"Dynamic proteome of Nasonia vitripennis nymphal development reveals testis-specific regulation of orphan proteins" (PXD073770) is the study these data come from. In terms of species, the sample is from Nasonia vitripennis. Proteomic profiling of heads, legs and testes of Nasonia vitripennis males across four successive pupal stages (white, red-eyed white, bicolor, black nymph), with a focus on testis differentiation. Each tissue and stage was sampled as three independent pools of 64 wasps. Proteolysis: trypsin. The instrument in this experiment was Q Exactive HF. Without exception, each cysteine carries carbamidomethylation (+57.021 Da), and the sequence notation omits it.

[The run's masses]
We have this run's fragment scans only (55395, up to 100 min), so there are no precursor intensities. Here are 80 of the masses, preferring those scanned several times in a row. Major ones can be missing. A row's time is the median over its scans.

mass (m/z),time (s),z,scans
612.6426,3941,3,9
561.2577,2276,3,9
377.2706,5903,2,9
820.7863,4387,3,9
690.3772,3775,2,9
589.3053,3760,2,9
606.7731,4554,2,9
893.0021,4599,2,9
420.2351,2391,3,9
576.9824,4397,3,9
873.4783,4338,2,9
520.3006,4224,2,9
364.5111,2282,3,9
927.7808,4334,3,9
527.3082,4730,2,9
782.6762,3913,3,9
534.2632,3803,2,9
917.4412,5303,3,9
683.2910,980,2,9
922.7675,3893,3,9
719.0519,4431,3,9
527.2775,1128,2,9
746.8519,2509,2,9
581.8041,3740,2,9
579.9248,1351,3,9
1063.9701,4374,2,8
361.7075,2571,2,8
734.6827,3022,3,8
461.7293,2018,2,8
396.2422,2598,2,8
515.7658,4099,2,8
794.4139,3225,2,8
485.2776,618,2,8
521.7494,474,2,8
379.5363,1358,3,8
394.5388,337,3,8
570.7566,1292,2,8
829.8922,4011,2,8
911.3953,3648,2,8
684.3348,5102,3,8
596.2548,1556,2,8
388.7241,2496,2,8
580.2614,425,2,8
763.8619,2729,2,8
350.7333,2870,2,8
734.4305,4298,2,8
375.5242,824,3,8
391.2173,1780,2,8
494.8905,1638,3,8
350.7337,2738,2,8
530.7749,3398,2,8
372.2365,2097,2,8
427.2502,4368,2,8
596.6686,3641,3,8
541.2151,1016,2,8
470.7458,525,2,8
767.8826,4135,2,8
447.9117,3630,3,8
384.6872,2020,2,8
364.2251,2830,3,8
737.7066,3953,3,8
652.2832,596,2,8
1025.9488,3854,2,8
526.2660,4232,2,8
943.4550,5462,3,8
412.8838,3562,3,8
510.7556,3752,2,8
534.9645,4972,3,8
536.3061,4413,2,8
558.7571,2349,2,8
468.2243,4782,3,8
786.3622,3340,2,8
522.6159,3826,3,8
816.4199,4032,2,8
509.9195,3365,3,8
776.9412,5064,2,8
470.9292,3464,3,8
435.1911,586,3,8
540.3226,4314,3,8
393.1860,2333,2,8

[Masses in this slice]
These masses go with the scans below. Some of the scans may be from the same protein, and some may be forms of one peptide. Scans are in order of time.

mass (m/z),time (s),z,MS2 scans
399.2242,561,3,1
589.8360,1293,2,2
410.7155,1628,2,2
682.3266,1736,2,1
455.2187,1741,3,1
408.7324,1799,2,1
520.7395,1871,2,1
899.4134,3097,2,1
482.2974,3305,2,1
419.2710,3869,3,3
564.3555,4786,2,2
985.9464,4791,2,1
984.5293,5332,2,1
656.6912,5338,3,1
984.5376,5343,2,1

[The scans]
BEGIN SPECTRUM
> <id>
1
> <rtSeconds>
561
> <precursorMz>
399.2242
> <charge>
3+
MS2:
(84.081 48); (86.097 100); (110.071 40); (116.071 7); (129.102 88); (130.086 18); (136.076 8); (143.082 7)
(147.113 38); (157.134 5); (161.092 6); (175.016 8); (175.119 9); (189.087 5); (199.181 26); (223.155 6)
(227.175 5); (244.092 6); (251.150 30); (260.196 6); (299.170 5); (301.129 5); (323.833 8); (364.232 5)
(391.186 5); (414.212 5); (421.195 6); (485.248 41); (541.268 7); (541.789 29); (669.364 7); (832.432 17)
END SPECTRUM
Peak assignments: 147.113 -> y1; 541.268 -> y5; 669.364 -> y6; 832.432 -> y7; 485.248 -> y8(2+); 323.833 -> y8(3+); 541.789 -> y9(2+); 227.175 -> b2; 364.232 -> b3; 129.102 -> y1-18; 130.086 -> y1-17; 199.181 -> a2; 223.155 -> internal-LH-28; 251.150 -> internal-LH; 301.129 -> internal-HY; 414.212 -> internal-LHY; 84.081 -> imm. K-17; 86.097 -> imm. L/I; 110.071 -> imm. H; 136.076 -> imm. Y
Best candidate: ILHYKGEHAK
How sure: 99%
Protein: peptidylprolyl isomerase (100679156, A0A7M7H695)

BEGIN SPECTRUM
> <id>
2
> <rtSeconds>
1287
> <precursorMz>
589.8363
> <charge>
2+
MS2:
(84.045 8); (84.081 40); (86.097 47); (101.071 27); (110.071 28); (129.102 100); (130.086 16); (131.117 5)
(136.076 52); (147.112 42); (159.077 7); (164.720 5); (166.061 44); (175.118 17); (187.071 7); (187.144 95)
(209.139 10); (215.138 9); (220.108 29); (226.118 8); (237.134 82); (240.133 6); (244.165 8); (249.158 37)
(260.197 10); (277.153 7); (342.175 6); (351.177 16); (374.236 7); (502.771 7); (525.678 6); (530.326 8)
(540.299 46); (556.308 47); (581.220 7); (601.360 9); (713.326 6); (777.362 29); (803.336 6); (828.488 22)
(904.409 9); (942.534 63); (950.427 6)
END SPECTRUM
Peak assignments: 147.112 -> y1; 260.197 -> y2; 530.326 -> y5; 601.360 -> y6; 828.488 -> y8; 942.534 -> y9; 540.299 -> y10(2+); 237.134 -> b2; 351.177 -> b3; 129.102 -> y1-18; 130.086 -> y1-17; 209.139 -> a2; 342.175 -> internal-NNL; 84.045 -> imm. Q-17; 84.081 -> imm. K-17; 86.097 -> imm. L/I; 101.071 -> imm. Q; 110.071 -> imm. H
Best candidate: VHNNLAAAQLK
How sure: 99%
Protein: peptidylprolyl isomerase (100679156, A0A7M7H695)

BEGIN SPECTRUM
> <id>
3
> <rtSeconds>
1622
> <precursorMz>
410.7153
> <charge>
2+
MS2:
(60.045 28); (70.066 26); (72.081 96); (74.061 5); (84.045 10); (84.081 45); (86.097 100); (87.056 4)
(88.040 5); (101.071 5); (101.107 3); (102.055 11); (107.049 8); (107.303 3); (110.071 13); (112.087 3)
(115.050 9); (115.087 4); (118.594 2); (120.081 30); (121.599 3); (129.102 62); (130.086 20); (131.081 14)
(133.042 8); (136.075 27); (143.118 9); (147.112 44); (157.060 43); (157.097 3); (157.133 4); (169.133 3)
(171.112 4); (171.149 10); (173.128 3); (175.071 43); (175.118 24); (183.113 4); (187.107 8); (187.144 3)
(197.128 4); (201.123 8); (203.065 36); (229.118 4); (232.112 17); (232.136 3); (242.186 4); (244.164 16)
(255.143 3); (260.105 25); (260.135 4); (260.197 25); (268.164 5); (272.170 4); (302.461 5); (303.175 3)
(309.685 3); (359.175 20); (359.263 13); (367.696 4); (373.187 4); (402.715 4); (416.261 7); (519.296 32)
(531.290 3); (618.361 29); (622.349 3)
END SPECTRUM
Peak assignments: 147.112 -> y1; 260.197 -> y2; 359.263 -> y3; 519.296 -> y4; 618.361 -> y5; 309.685 -> y5(2+); 203.065 -> b2; 129.102 -> y1-18; 130.086 -> y1-17; 242.186 -> y2-18; 60.045 -> a1; 175.071 -> a2; 232.112 -> internal-VC-28; 260.105 -> internal-VC; 359.175 -> internal-VCV; 373.187 -> internal-CVL; 72.081 -> imm. V; 84.081 -> imm. K-17; 86.097 -> imm. L/I; 88.040 -> imm. D; 101.107 -> imm. K; 133.042 -> imm. C(cam)
Best candidate: SDVCVLK
How sure: 99%
Protein: peptidylprolyl isomerase (100679156, A0A7M7H695)

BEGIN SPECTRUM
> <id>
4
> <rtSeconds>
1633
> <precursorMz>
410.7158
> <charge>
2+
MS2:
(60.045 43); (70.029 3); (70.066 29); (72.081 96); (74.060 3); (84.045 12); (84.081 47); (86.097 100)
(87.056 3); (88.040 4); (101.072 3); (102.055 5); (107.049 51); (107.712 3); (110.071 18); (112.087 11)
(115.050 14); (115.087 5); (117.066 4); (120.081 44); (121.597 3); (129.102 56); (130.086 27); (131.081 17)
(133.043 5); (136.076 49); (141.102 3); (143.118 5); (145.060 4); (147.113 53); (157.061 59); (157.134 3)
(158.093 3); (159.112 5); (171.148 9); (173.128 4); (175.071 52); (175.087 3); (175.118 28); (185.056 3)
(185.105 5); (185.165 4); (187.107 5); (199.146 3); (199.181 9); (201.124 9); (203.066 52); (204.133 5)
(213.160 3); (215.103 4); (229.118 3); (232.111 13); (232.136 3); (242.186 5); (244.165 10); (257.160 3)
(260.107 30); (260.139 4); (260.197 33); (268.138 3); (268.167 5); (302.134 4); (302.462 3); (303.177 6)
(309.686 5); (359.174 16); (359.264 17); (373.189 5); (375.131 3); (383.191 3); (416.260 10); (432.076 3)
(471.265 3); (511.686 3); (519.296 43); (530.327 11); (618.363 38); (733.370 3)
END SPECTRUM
Same precursor as scan 3 and at about the same time. Recurring here: that scan's b2, y1, y2, y3, y4, y5 and y5(2+).
Peak assignments: 147.113 -> y1; 260.197 -> y2; 359.264 -> y3; 519.296 -> y4; 618.363 -> y5; 309.686 -> y5(2+); 203.066 -> b2; 302.134 -> b3; 129.102 -> y1-18; 130.086 -> y1-17; 242.186 -> y2-18; 185.056 -> b2-18; 60.045 -> a1; 175.071 -> a2; 185.165 -> internal-VL-28; 187.107 -> internal-DV-28; 213.160 -> internal-VL; 215.103 -> internal-DV; 232.111 -> internal-VC-28; 260.107 -> internal-VC; 359.174 -> internal-VCV; 373.189 -> internal-CVL; 375.131 -> internal-DVC; 72.081 -> imm. V; 84.081 -> imm. K-17; 86.097 -> imm. L/I; 88.040 -> imm. D; 133.043 -> imm. C(cam)
Best candidate: SDVCVLK
How sure: 99%
Protein: peptidylprolyl isomerase (100679156, A0A7M7H695)

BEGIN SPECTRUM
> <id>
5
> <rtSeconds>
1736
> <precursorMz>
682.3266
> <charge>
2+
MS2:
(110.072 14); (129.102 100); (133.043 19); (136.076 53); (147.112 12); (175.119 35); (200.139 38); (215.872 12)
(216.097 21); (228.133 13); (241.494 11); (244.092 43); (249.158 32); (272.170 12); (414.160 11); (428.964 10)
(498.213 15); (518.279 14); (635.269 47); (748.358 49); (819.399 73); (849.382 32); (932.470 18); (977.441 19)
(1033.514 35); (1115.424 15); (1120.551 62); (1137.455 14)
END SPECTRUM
Peak assignments: 175.119 -> y1; 498.213 -> y3; 635.269 -> y4; 748.358 -> y5; 819.399 -> y6; 932.470 -> y7; 1033.514 -> y8; 1120.551 -> y9; 244.092 -> b2; 414.160 -> b4-18; 216.097 -> a2; 110.072 -> imm. H; 133.043 -> imm. C(cam); 136.076 -> imm. Y
Best candidate: NESTLAIHCYR
How sure: 99%
Protein: peptidylprolyl isomerase (100679156, A0A7M7H695)

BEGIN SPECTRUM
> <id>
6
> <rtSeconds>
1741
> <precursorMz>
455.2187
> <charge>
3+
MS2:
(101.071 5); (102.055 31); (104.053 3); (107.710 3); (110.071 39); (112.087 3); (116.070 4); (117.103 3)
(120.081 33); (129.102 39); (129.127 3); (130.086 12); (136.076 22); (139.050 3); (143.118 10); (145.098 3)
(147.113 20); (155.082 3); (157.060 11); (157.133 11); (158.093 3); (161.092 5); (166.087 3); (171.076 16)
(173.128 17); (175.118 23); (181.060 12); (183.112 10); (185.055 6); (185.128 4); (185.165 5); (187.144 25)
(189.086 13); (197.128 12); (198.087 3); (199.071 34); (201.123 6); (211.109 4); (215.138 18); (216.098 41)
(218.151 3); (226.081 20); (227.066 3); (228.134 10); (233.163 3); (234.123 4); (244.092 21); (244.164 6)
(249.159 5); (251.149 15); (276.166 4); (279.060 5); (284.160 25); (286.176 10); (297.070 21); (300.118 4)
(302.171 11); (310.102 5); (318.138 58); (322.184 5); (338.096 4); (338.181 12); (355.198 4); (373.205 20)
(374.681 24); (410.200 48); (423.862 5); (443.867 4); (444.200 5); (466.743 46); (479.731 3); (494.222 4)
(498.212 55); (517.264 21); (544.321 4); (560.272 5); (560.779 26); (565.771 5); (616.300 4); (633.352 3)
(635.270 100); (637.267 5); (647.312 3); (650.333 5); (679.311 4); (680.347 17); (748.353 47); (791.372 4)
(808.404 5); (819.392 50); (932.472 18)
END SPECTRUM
The same neutral mass as scan 5, in a different charge state and at about the same time. Shared peaks include that scan's b2, y1, y3, y4, y5, y6 and y7.
Peak assignments: 175.118 -> y1; 338.181 -> y2; 498.212 -> y3; 635.270 -> y4; 318.138 -> y4(2+); 748.353 -> y5; 374.681 -> y5(2+); 819.392 -> y6; 410.200 -> y6(2+); 932.472 -> y7; 466.743 -> y7(2+); 517.264 -> y8(2+); 560.779 -> y9(2+); 244.092 -> b2; 158.093 -> y1-17; 226.081 -> b2-18; 227.066 -> b2-17; 216.098 -> a2; 157.133 -> internal-LA-28; 161.092 -> internal-ST-28; 171.076 -> internal-ST-18; 185.128 -> internal-LA; 187.144 -> internal-TL-28; 189.086 -> internal-ST; 197.128 -> internal-TL-18; 215.138 -> internal-TL; 251.149 -> internal-IH; 284.160 -> internal-STL-18; 286.176 -> internal-TLA; 302.171 -> internal-STL; 322.184 -> internal-AIH; 373.205 -> internal-STLA; 102.055 -> imm. E; 110.071 -> imm. H; 112.087 -> imm. R-17; 136.076 -> imm. Y
Best candidate: NESTLAIHCYR
How sure: 99%
Protein: peptidylprolyl isomerase (100679156, A0A7M7H695)

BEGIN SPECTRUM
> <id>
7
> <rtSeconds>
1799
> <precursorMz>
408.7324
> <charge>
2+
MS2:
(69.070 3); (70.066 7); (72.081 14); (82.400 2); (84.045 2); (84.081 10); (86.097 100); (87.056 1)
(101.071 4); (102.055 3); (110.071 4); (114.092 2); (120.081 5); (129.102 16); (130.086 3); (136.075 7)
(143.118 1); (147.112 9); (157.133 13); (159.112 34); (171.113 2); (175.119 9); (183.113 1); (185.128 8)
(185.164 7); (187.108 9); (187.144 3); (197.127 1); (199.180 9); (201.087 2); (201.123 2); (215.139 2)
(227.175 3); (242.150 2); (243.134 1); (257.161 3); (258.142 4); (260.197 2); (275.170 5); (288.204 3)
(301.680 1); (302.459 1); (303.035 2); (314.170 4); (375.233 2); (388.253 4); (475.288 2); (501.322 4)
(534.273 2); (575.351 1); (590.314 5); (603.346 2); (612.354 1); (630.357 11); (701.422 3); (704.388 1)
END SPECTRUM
Peak assignments: 175.119 -> y1; 288.204 -> y2; 501.322 -> y4; 630.357 -> y5; 187.108 -> b2; 612.354 -> y5-18; 159.112 -> a2; 72.081 -> imm. V; 84.045 -> imm. E-18; 86.097 -> imm. L/I; 87.056 -> imm. N; 102.055 -> imm. E
Best candidate: SVENVLR
How sure: 90%
Protein: peptidylprolyl isomerase (100679156, A0A7M7H695)

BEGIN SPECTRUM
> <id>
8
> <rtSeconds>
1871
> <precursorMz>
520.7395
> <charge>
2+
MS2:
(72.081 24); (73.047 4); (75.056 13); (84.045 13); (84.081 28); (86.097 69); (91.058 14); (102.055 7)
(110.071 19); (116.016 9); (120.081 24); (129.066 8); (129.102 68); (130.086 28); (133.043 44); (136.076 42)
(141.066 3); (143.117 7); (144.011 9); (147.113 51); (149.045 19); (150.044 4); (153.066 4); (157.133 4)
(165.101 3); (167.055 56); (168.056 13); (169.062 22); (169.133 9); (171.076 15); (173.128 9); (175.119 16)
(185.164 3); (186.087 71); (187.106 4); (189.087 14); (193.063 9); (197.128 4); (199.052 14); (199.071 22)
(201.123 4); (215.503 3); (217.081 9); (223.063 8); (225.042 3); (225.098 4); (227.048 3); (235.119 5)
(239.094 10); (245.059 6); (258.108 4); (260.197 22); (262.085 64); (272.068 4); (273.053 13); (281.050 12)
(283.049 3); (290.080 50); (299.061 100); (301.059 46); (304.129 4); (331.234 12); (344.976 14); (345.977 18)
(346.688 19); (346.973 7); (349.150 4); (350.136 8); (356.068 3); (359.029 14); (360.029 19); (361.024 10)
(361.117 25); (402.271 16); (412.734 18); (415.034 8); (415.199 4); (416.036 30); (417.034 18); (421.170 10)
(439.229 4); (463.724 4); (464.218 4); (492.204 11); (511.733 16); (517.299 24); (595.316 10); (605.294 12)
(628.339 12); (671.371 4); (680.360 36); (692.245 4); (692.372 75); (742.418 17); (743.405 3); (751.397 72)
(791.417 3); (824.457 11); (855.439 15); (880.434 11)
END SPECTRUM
Peak assignments: 147.113 -> y1; 260.197 -> y2; 331.234 -> y3; 402.271 -> y4; 517.299 -> y5; 680.360 -> y6; 751.397 -> y7; 880.434 -> y8; 290.080 -> b2; 361.117 -> b3; 129.102 -> y1-18; 130.086 -> y1-17; 272.068 -> b2-18; 133.043 -> a1; 262.085 -> a2; 511.733 -> precursor-18(2+); 258.108 -> internal-DAA; 350.136 -> internal-AYD; 421.170 -> internal-AYDA; 84.045 -> imm. E-18; 84.081 -> imm. K-17; 86.097 -> imm. L/I; 102.055 -> imm. E; 136.076 -> imm. Y
Best candidate: CEAYDAALK
How sure: 99%
Protein: peptidylprolyl isomerase (100679156, A0A7M7H695)
Probably mixed in: GQYPGVYTR (2+, m/z 520.76): 175.119 -> y1; 186.087 -> b2; 349.150 -> b3; 439.229 -> y3; 595.316 -> y5; 692.372 -> y6; 855.439 -> y7

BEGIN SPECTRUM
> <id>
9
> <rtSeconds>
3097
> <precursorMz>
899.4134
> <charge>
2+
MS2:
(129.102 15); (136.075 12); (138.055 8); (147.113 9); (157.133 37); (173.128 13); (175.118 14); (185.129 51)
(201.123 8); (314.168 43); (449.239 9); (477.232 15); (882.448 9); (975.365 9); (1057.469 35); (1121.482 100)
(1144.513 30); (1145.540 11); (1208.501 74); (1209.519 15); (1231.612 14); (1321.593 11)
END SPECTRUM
Peak assignments: 147.113 -> y1; 1121.482 -> y10; 1208.501 -> y11; 1321.593 -> y12; 185.129 -> b2; 314.168 -> b3; 477.232 -> b4; 129.102 -> y1-18; 1144.513 -> y11-64; 157.133 -> a2; 449.239 -> a4; 173.128 -> internal-LS-28; 201.123 -> internal-LS; 136.075 -> imm. Y
Best candidate: ALEYLSPSNDDVM(ox)AEK
How sure: 90%
Protein: peptidylprolyl isomerase (100679156, A0A7M7H695)

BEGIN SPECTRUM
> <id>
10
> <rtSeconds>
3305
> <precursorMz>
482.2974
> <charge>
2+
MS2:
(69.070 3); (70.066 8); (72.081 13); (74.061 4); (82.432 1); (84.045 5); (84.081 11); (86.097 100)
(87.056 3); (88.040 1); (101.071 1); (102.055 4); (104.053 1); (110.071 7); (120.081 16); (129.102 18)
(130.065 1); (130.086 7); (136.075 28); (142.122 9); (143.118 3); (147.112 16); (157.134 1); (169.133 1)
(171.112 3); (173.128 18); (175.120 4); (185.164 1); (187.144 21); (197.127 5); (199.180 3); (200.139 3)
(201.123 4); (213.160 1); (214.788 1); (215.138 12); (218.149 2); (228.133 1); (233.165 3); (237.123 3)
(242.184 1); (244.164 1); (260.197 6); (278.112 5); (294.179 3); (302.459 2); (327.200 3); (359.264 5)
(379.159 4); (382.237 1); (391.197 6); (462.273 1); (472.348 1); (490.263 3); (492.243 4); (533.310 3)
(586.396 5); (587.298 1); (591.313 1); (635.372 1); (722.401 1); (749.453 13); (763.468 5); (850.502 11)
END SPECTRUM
Peak assignments: 147.112 -> y1; 260.197 -> y2; 359.264 -> y3; 472.348 -> y4; 586.396 -> y5; 749.453 -> y6; 850.502 -> y7; 215.138 -> b2; 492.243 -> b4; 129.102 -> y1-18; 130.086 -> y1-17; 242.184 -> y2-18; 197.127 -> b2-18; 187.144 -> a2; 185.164 -> internal-IV-28; 200.139 -> internal-NI-28; 213.160 -> internal-IV; 228.133 -> internal-NI; 278.112 -> internal-YN; 327.200 -> internal-NIV; 379.159 -> internal-TYN; 391.197 -> internal-YNI; 490.263 -> internal-YNIV; 72.081 -> imm. V; 74.061 -> imm. T; 84.081 -> imm. K-17; 86.097 -> imm. L/I; 87.056 -> imm. N; 136.075 -> imm. Y
Best candidate: ITYNIVLK
How sure: 99%
Protein: peptidylprolyl isomerase (100679156, A0A7M7H695)

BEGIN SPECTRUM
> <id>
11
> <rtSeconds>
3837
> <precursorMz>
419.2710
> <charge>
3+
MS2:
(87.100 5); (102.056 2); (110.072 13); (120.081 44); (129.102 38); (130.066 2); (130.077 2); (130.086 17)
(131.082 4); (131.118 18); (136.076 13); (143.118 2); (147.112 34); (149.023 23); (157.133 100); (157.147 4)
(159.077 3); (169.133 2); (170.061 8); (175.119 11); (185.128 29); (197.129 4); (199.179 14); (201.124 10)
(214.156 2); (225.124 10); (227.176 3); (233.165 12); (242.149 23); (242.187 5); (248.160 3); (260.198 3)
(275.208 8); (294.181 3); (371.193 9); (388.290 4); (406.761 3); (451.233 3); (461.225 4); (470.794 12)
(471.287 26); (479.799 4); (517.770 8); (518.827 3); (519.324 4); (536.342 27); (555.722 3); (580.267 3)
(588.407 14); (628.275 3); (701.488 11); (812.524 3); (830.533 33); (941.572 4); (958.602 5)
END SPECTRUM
Peak assignments: 147.112 -> y1; 275.208 -> y2; 388.290 -> y3; 588.407 -> y5; 701.488 -> y6; 830.533 -> y7; 479.799 -> y8(2+); 536.342 -> y9(2+); 185.128 -> b2; 129.102 -> y1-18; 130.086 -> y1-17; 812.524 -> y7-18; 406.761 -> y7-18(2+); 941.572 -> y8-17; 470.794 -> y8-18(2+); 471.287 -> y8-17(2+); 157.133 -> a2; 199.179 -> internal-IL-28; 201.124 -> internal-LS; 214.156 -> internal-LQ-28; 227.176 -> internal-IL; 242.149 -> internal-LQ; 242.187 -> internal-LK; 371.193 -> internal-LQE; 102.056 -> imm. E
Best candidate: AILQELSILKK
How sure: 99%
Protein: peptidylprolyl isomerase (100679156, A0A7M7H695)

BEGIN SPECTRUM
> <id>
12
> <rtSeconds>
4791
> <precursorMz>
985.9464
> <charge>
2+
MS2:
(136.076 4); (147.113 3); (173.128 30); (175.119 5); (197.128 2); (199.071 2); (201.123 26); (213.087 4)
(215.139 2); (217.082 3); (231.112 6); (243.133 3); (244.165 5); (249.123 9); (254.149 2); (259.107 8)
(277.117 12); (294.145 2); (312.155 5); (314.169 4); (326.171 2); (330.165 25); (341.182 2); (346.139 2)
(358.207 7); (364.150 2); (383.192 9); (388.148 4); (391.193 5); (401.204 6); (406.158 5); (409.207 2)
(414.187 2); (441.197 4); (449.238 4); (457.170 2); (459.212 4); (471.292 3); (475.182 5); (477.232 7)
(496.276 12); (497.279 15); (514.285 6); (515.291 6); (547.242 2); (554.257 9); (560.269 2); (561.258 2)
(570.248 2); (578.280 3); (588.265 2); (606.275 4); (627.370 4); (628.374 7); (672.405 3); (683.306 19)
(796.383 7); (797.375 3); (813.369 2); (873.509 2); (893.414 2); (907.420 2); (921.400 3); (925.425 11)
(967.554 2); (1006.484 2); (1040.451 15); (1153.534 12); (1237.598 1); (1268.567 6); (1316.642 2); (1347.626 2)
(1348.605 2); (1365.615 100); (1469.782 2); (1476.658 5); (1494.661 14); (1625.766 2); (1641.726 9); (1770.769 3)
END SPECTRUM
Peak assignments: 175.119 -> y1; 391.193 -> y3; 554.257 -> y4; 796.383 -> y6; 925.425 -> y7; 1040.451 -> y8; 1153.534 -> y9; 1268.567 -> y10; 1365.615 -> y11; 1494.661 -> y12; 1641.726 -> y13; 1770.769 -> y14; 201.123 -> b2; 330.165 -> b3; 477.232 -> b4; 606.275 -> b5; 907.420 -> y7-18; 1476.658 -> y12-18; 312.155 -> b3-18; 588.265 -> b5-18; 173.128 -> a2; 449.238 -> a4; 578.280 -> a5; 199.071 -> internal-SE-18; 213.087 -> internal-PD; 215.139 -> internal-IE-28; 217.082 -> internal-SE; 243.133 -> internal-IE; 249.123 -> internal-EF-28; 259.107 -> internal-EF-18; 277.117 -> internal-EF; 326.171 -> internal-PDI; 388.148 -> internal-EFE-18; 406.158 -> internal-EFE; 441.197 -> internal-PDID; 136.076 -> imm. Y
Best candidate: SIEFEPDIDELEYSER
How sure: 99%
Protein: peptidylprolyl isomerase (100679156, A0A7M7H695)

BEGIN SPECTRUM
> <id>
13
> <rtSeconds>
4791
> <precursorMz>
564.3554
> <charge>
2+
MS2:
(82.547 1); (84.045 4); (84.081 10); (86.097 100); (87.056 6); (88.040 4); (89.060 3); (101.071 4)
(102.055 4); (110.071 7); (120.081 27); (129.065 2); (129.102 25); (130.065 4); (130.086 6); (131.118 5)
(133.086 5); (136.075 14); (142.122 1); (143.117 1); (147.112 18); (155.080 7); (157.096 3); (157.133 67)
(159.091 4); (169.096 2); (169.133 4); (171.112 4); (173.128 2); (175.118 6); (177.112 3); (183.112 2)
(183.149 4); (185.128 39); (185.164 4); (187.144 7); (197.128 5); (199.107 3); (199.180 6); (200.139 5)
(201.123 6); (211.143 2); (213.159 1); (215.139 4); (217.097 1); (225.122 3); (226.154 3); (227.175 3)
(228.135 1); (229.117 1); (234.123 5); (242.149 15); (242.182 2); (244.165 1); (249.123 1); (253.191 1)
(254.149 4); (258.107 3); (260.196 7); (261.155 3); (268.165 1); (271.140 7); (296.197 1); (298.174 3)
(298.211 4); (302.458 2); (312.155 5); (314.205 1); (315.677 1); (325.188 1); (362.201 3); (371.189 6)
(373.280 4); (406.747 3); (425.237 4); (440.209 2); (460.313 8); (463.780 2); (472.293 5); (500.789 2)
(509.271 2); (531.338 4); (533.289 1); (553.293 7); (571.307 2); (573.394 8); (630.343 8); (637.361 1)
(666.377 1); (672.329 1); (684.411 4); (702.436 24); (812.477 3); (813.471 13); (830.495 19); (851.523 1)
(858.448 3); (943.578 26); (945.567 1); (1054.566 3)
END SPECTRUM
Relative to scan 11, the neutral mass is about 128.09 Da lighter. Shared peaks include that scan's b2 and y1. Shifted by that mass, divided by the ion's charge: that scan's y3 to 260.196 (y2 here), y5 to 460.313 (y4 here), y6 to 573.394 (y5 here), y7 to 702.436 (y6 here), y9(2+) to 472.293 (y8(2+) here).
Peak assignments: 147.112 -> y1; 260.196 -> y2; 373.280 -> y3; 460.313 -> y4; 573.394 -> y5; 702.436 -> y6; 830.495 -> y7; 943.578 -> y8; 472.293 -> y8(2+); 185.128 -> b2; 298.211 -> b3; 129.102 -> y1-18; 130.086 -> y1-17; 813.471 -> y7-17; 406.747 -> y7-18(2+); 463.780 -> y8-17(2+); 157.133 -> a2; 173.128 -> internal-LS-28; 183.112 -> internal-LS-18; 199.180 -> internal-IL-28; 201.123 -> internal-LS; 227.175 -> internal-IL; 242.149 -> internal-LQ; 258.107 -> internal-QE; 296.197 -> internal-LSI-18; 314.205 -> internal-LSI; 371.189 -> internal-LQE; 84.045 -> imm. E-18; 84.081 -> imm. K-17; 86.097 -> imm. L/I; 101.071 -> imm. Q; 102.055 -> imm. E
Best candidate: AILQELSILK
How sure: 99%
Protein: peptidylprolyl isomerase (100679156, A0A7M7H695)

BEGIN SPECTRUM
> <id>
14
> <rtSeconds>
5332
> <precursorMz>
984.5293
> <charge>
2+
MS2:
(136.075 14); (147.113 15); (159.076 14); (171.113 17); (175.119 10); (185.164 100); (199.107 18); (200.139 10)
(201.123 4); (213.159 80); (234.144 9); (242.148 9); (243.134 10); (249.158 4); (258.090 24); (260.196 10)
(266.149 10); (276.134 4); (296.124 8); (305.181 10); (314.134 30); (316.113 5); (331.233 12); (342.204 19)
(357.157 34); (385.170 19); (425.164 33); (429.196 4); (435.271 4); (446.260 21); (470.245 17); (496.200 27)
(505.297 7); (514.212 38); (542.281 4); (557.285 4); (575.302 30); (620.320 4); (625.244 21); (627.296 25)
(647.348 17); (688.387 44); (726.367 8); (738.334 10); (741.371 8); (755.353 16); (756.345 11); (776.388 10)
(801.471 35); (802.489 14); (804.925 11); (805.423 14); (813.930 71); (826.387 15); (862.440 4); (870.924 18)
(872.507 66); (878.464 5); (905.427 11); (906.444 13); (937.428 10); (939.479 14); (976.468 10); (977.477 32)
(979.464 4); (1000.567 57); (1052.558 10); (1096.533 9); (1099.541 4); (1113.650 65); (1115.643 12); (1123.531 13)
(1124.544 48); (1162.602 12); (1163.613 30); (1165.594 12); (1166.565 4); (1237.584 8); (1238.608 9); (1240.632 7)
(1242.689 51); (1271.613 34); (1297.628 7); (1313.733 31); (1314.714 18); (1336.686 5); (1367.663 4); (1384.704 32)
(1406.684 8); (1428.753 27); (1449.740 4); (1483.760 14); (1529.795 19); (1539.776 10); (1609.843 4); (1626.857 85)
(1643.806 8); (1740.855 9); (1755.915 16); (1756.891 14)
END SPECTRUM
Peak assignments: 147.113 -> y1; 260.196 -> y2; 331.233 -> y3; 446.260 -> y4; 575.302 -> y5; 688.387 -> y6; 801.471 -> y7; 872.507 -> y8; 1000.567 -> y9; 1113.650 -> y10; 1242.689 -> y11; 1313.733 -> y12; 1428.753 -> y13; 1529.795 -> y14; 1626.857 -> y15; 813.930 -> y15(2+); 1755.915 -> y16; 213.159 -> b2; 342.204 -> b3; 726.367 -> b7; 1609.843 -> y15-17; 804.925 -> y15-18(2+); 805.423 -> y15-17(2+); 185.164 -> a2; 171.113 -> internal-PT-28; 199.107 -> internal-PT; 242.148 -> internal-LQ; 243.134 -> internal-IE; 296.124 -> internal-PTD-18; 314.134 -> internal-PTD; 316.113 -> internal-DAE; 385.170 -> internal-PTDA; 429.196 -> internal-DAEL; 514.212 -> internal-PTDAE; 627.296 -> internal-PTDAEL
Best candidate: VIEPTDAELQALLEDALK
How sure: 99%
Protein: peptidylprolyl isomerase (100679156, A0A7M7H695)

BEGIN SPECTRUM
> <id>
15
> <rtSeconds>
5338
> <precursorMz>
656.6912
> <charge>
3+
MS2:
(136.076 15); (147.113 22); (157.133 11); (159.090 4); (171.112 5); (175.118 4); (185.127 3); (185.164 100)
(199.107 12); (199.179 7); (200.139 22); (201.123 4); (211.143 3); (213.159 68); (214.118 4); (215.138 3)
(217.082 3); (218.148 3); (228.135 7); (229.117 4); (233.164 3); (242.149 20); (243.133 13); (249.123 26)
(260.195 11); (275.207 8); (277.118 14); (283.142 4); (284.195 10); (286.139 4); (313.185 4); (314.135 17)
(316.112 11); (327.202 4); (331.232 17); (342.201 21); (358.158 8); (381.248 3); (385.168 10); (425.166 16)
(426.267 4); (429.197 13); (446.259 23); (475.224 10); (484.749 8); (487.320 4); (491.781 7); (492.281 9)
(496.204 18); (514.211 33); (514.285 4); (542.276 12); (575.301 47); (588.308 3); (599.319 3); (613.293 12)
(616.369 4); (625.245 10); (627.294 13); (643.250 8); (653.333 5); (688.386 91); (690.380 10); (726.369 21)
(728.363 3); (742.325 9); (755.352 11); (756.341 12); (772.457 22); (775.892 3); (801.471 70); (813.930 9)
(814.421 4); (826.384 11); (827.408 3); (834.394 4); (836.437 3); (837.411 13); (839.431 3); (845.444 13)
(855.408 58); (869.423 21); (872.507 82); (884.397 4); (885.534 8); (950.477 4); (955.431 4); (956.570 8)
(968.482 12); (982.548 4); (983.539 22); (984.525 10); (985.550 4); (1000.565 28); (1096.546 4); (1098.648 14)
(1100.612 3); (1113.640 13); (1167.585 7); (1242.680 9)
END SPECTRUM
Same neutral mass as scan 14, in a different charge state and at about the same time. Shared peaks include scan 14's y5, y6, y7, y8, y9, y10, y11 and y15(2+).
Peak assignments: 147.113 -> y1; 260.195 -> y2; 331.232 -> y3; 446.259 -> y4; 575.301 -> y5; 688.386 -> y6; 801.471 -> y7; 872.507 -> y8; 1000.565 -> y9; 1113.640 -> y10; 1242.680 -> y11; 813.930 -> y15(2+); 213.159 -> b2; 342.201 -> b3; 726.369 -> b7; 855.408 -> b8; 968.482 -> b9; 1096.546 -> b10; 1167.585 -> b11; 982.548 -> y9-18; 983.539 -> y9-17; 491.781 -> y9-18(2+); 950.477 -> b9-18; 185.164 -> a2; 827.408 -> a8; 984.525 -> precursor(2+); 157.133 -> internal-AL-28; 171.112 -> internal-PT-28; 185.127 -> internal-AL; 199.107 -> internal-PT; 215.138 -> internal-IE-28; 217.082 -> internal-TD; 242.149 -> internal-LQ; 243.133 -> internal-IE; 313.185 -> internal-LQA; 314.135 -> internal-PTD; 316.112 -> internal-DAE; 358.158 -> internal-LED; 385.168 -> internal-PTDA; 426.267 -> internal-LQAL; 429.197 -> internal-DAEL; 514.211 -> internal-PTDAE; 627.294 -> internal-PTDAEL
Best candidate: VIEPTDAELQALLEDALK
How sure: 99%
Protein: peptidylprolyl isomerase (100679156, A0A7M7H695)

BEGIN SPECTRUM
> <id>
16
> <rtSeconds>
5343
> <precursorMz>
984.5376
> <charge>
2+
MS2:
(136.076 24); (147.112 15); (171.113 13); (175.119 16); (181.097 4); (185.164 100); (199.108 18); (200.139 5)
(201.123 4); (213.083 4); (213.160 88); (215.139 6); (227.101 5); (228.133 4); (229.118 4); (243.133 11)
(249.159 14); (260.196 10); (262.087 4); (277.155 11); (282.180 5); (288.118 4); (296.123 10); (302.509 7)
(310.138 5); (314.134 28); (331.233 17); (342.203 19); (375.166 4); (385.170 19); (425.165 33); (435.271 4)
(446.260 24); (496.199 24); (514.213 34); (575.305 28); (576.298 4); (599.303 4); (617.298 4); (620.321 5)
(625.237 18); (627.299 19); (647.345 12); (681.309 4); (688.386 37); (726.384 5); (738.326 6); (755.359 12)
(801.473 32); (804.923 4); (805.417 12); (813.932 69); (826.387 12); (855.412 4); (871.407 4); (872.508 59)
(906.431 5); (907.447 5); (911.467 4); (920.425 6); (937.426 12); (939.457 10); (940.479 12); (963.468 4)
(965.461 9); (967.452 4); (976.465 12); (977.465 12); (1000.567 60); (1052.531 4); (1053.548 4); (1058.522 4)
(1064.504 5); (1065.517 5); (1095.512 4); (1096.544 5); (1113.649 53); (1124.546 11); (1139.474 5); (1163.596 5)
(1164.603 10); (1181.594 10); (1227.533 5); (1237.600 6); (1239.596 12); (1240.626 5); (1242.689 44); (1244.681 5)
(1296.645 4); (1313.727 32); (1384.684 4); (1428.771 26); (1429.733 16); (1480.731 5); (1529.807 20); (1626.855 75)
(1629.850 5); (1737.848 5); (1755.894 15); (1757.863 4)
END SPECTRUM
The same neutral mass as scan 15, in a different charge state and at about the same time. Recurring here: that scan's y5, y6, y7, y8, y9, y10, y11 and y15(2+).
Peak assignments: 147.112 -> y1; 260.196 -> y2; 331.233 -> y3; 446.260 -> y4; 575.305 -> y5; 688.386 -> y6; 801.473 -> y7; 872.508 -> y8; 1000.567 -> y9; 1113.649 -> y10; 1242.689 -> y11; 1313.727 -> y12; 1428.771 -> y13; 1529.807 -> y14; 1626.855 -> y15; 813.932 -> y15(2+); 1755.894 -> y16; 213.160 -> b2; 342.203 -> b3; 855.412 -> b8; 1096.544 -> b10; 804.923 -> y15-18(2+); 805.417 -> y15-17(2+); 185.164 -> a2; 171.113 -> internal-PT-28; 181.097 -> internal-PT-18; 199.108 -> internal-PT; 215.139 -> internal-IE-28; 227.101 -> internal-EP; 243.133 -> internal-IE; 288.118 -> internal-TDA; 296.123 -> internal-PTD-18; 314.134 -> internal-PTD; 385.170 -> internal-PTDA; 514.213 -> internal-PTDAE; 627.299 -> internal-PTDAEL
Best candidate: VIEPTDAELQALLEDALK
How sure: 90%
Protein: peptidylprolyl isomerase (100679156, A0A7M7H695)

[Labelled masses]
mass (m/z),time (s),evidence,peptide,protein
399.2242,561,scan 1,ILHYKGEHAK,peptidylprolyl isomerase (A0A7M7H695)
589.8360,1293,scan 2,VHNNLAAAQLK,peptidylprolyl isomerase (A0A7M7H695)
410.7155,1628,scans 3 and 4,SDVCVLK,peptidylprolyl isomerase (A0A7M7H695)
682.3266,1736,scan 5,NESTLAIHCYR,peptidylprolyl isomerase (A0A7M7H695)
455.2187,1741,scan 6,NESTLAIHCYR,peptidylprolyl isomerase (A0A7M7H695)
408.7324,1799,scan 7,SVENVLR,peptidylprolyl isomerase (A0A7M7H695)
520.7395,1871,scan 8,CEAYDAALK,peptidylprolyl isomerase (A0A7M7H695)
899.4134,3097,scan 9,ALEYLSPSNDDVM(ox)AEK,peptidylprolyl isomerase (A0A7M7H695)
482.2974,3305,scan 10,ITYNIVLK,peptidylprolyl isomerase (A0A7M7H695)
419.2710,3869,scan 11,AILQELSILKK,peptidylprolyl isomerase (A0A7M7H695)
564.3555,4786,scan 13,AILQELSILK,peptidylprolyl isomerase (A0A7M7H695)
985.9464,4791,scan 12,SIEFEPDIDELEYSER,peptidylprolyl isomerase (A0A7M7H695)
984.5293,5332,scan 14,VIEPTDAELQALLEDALK,peptidylprolyl isomerase (A0A7M7H695)
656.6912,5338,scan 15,VIEPTDAELQALLEDALK,peptidylprolyl isomerase (A0A7M7H695)
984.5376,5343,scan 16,VIEPTDAELQALLEDALK,peptidylprolyl isomerase (A0A7M7H695)

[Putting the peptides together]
- Scans 1, 2, 3, 4, 5, 6, 7, 8, 9, 10, 11, 12, 13, 14, 15 and 16: 12 peptides of peptidylprolyl isomerase (100679156, A0A7M7H695). These scans cover residues 72-78, 151-174, 192-202, 204-219, 225-269, 284-293 and 310-320 of its 383 residues.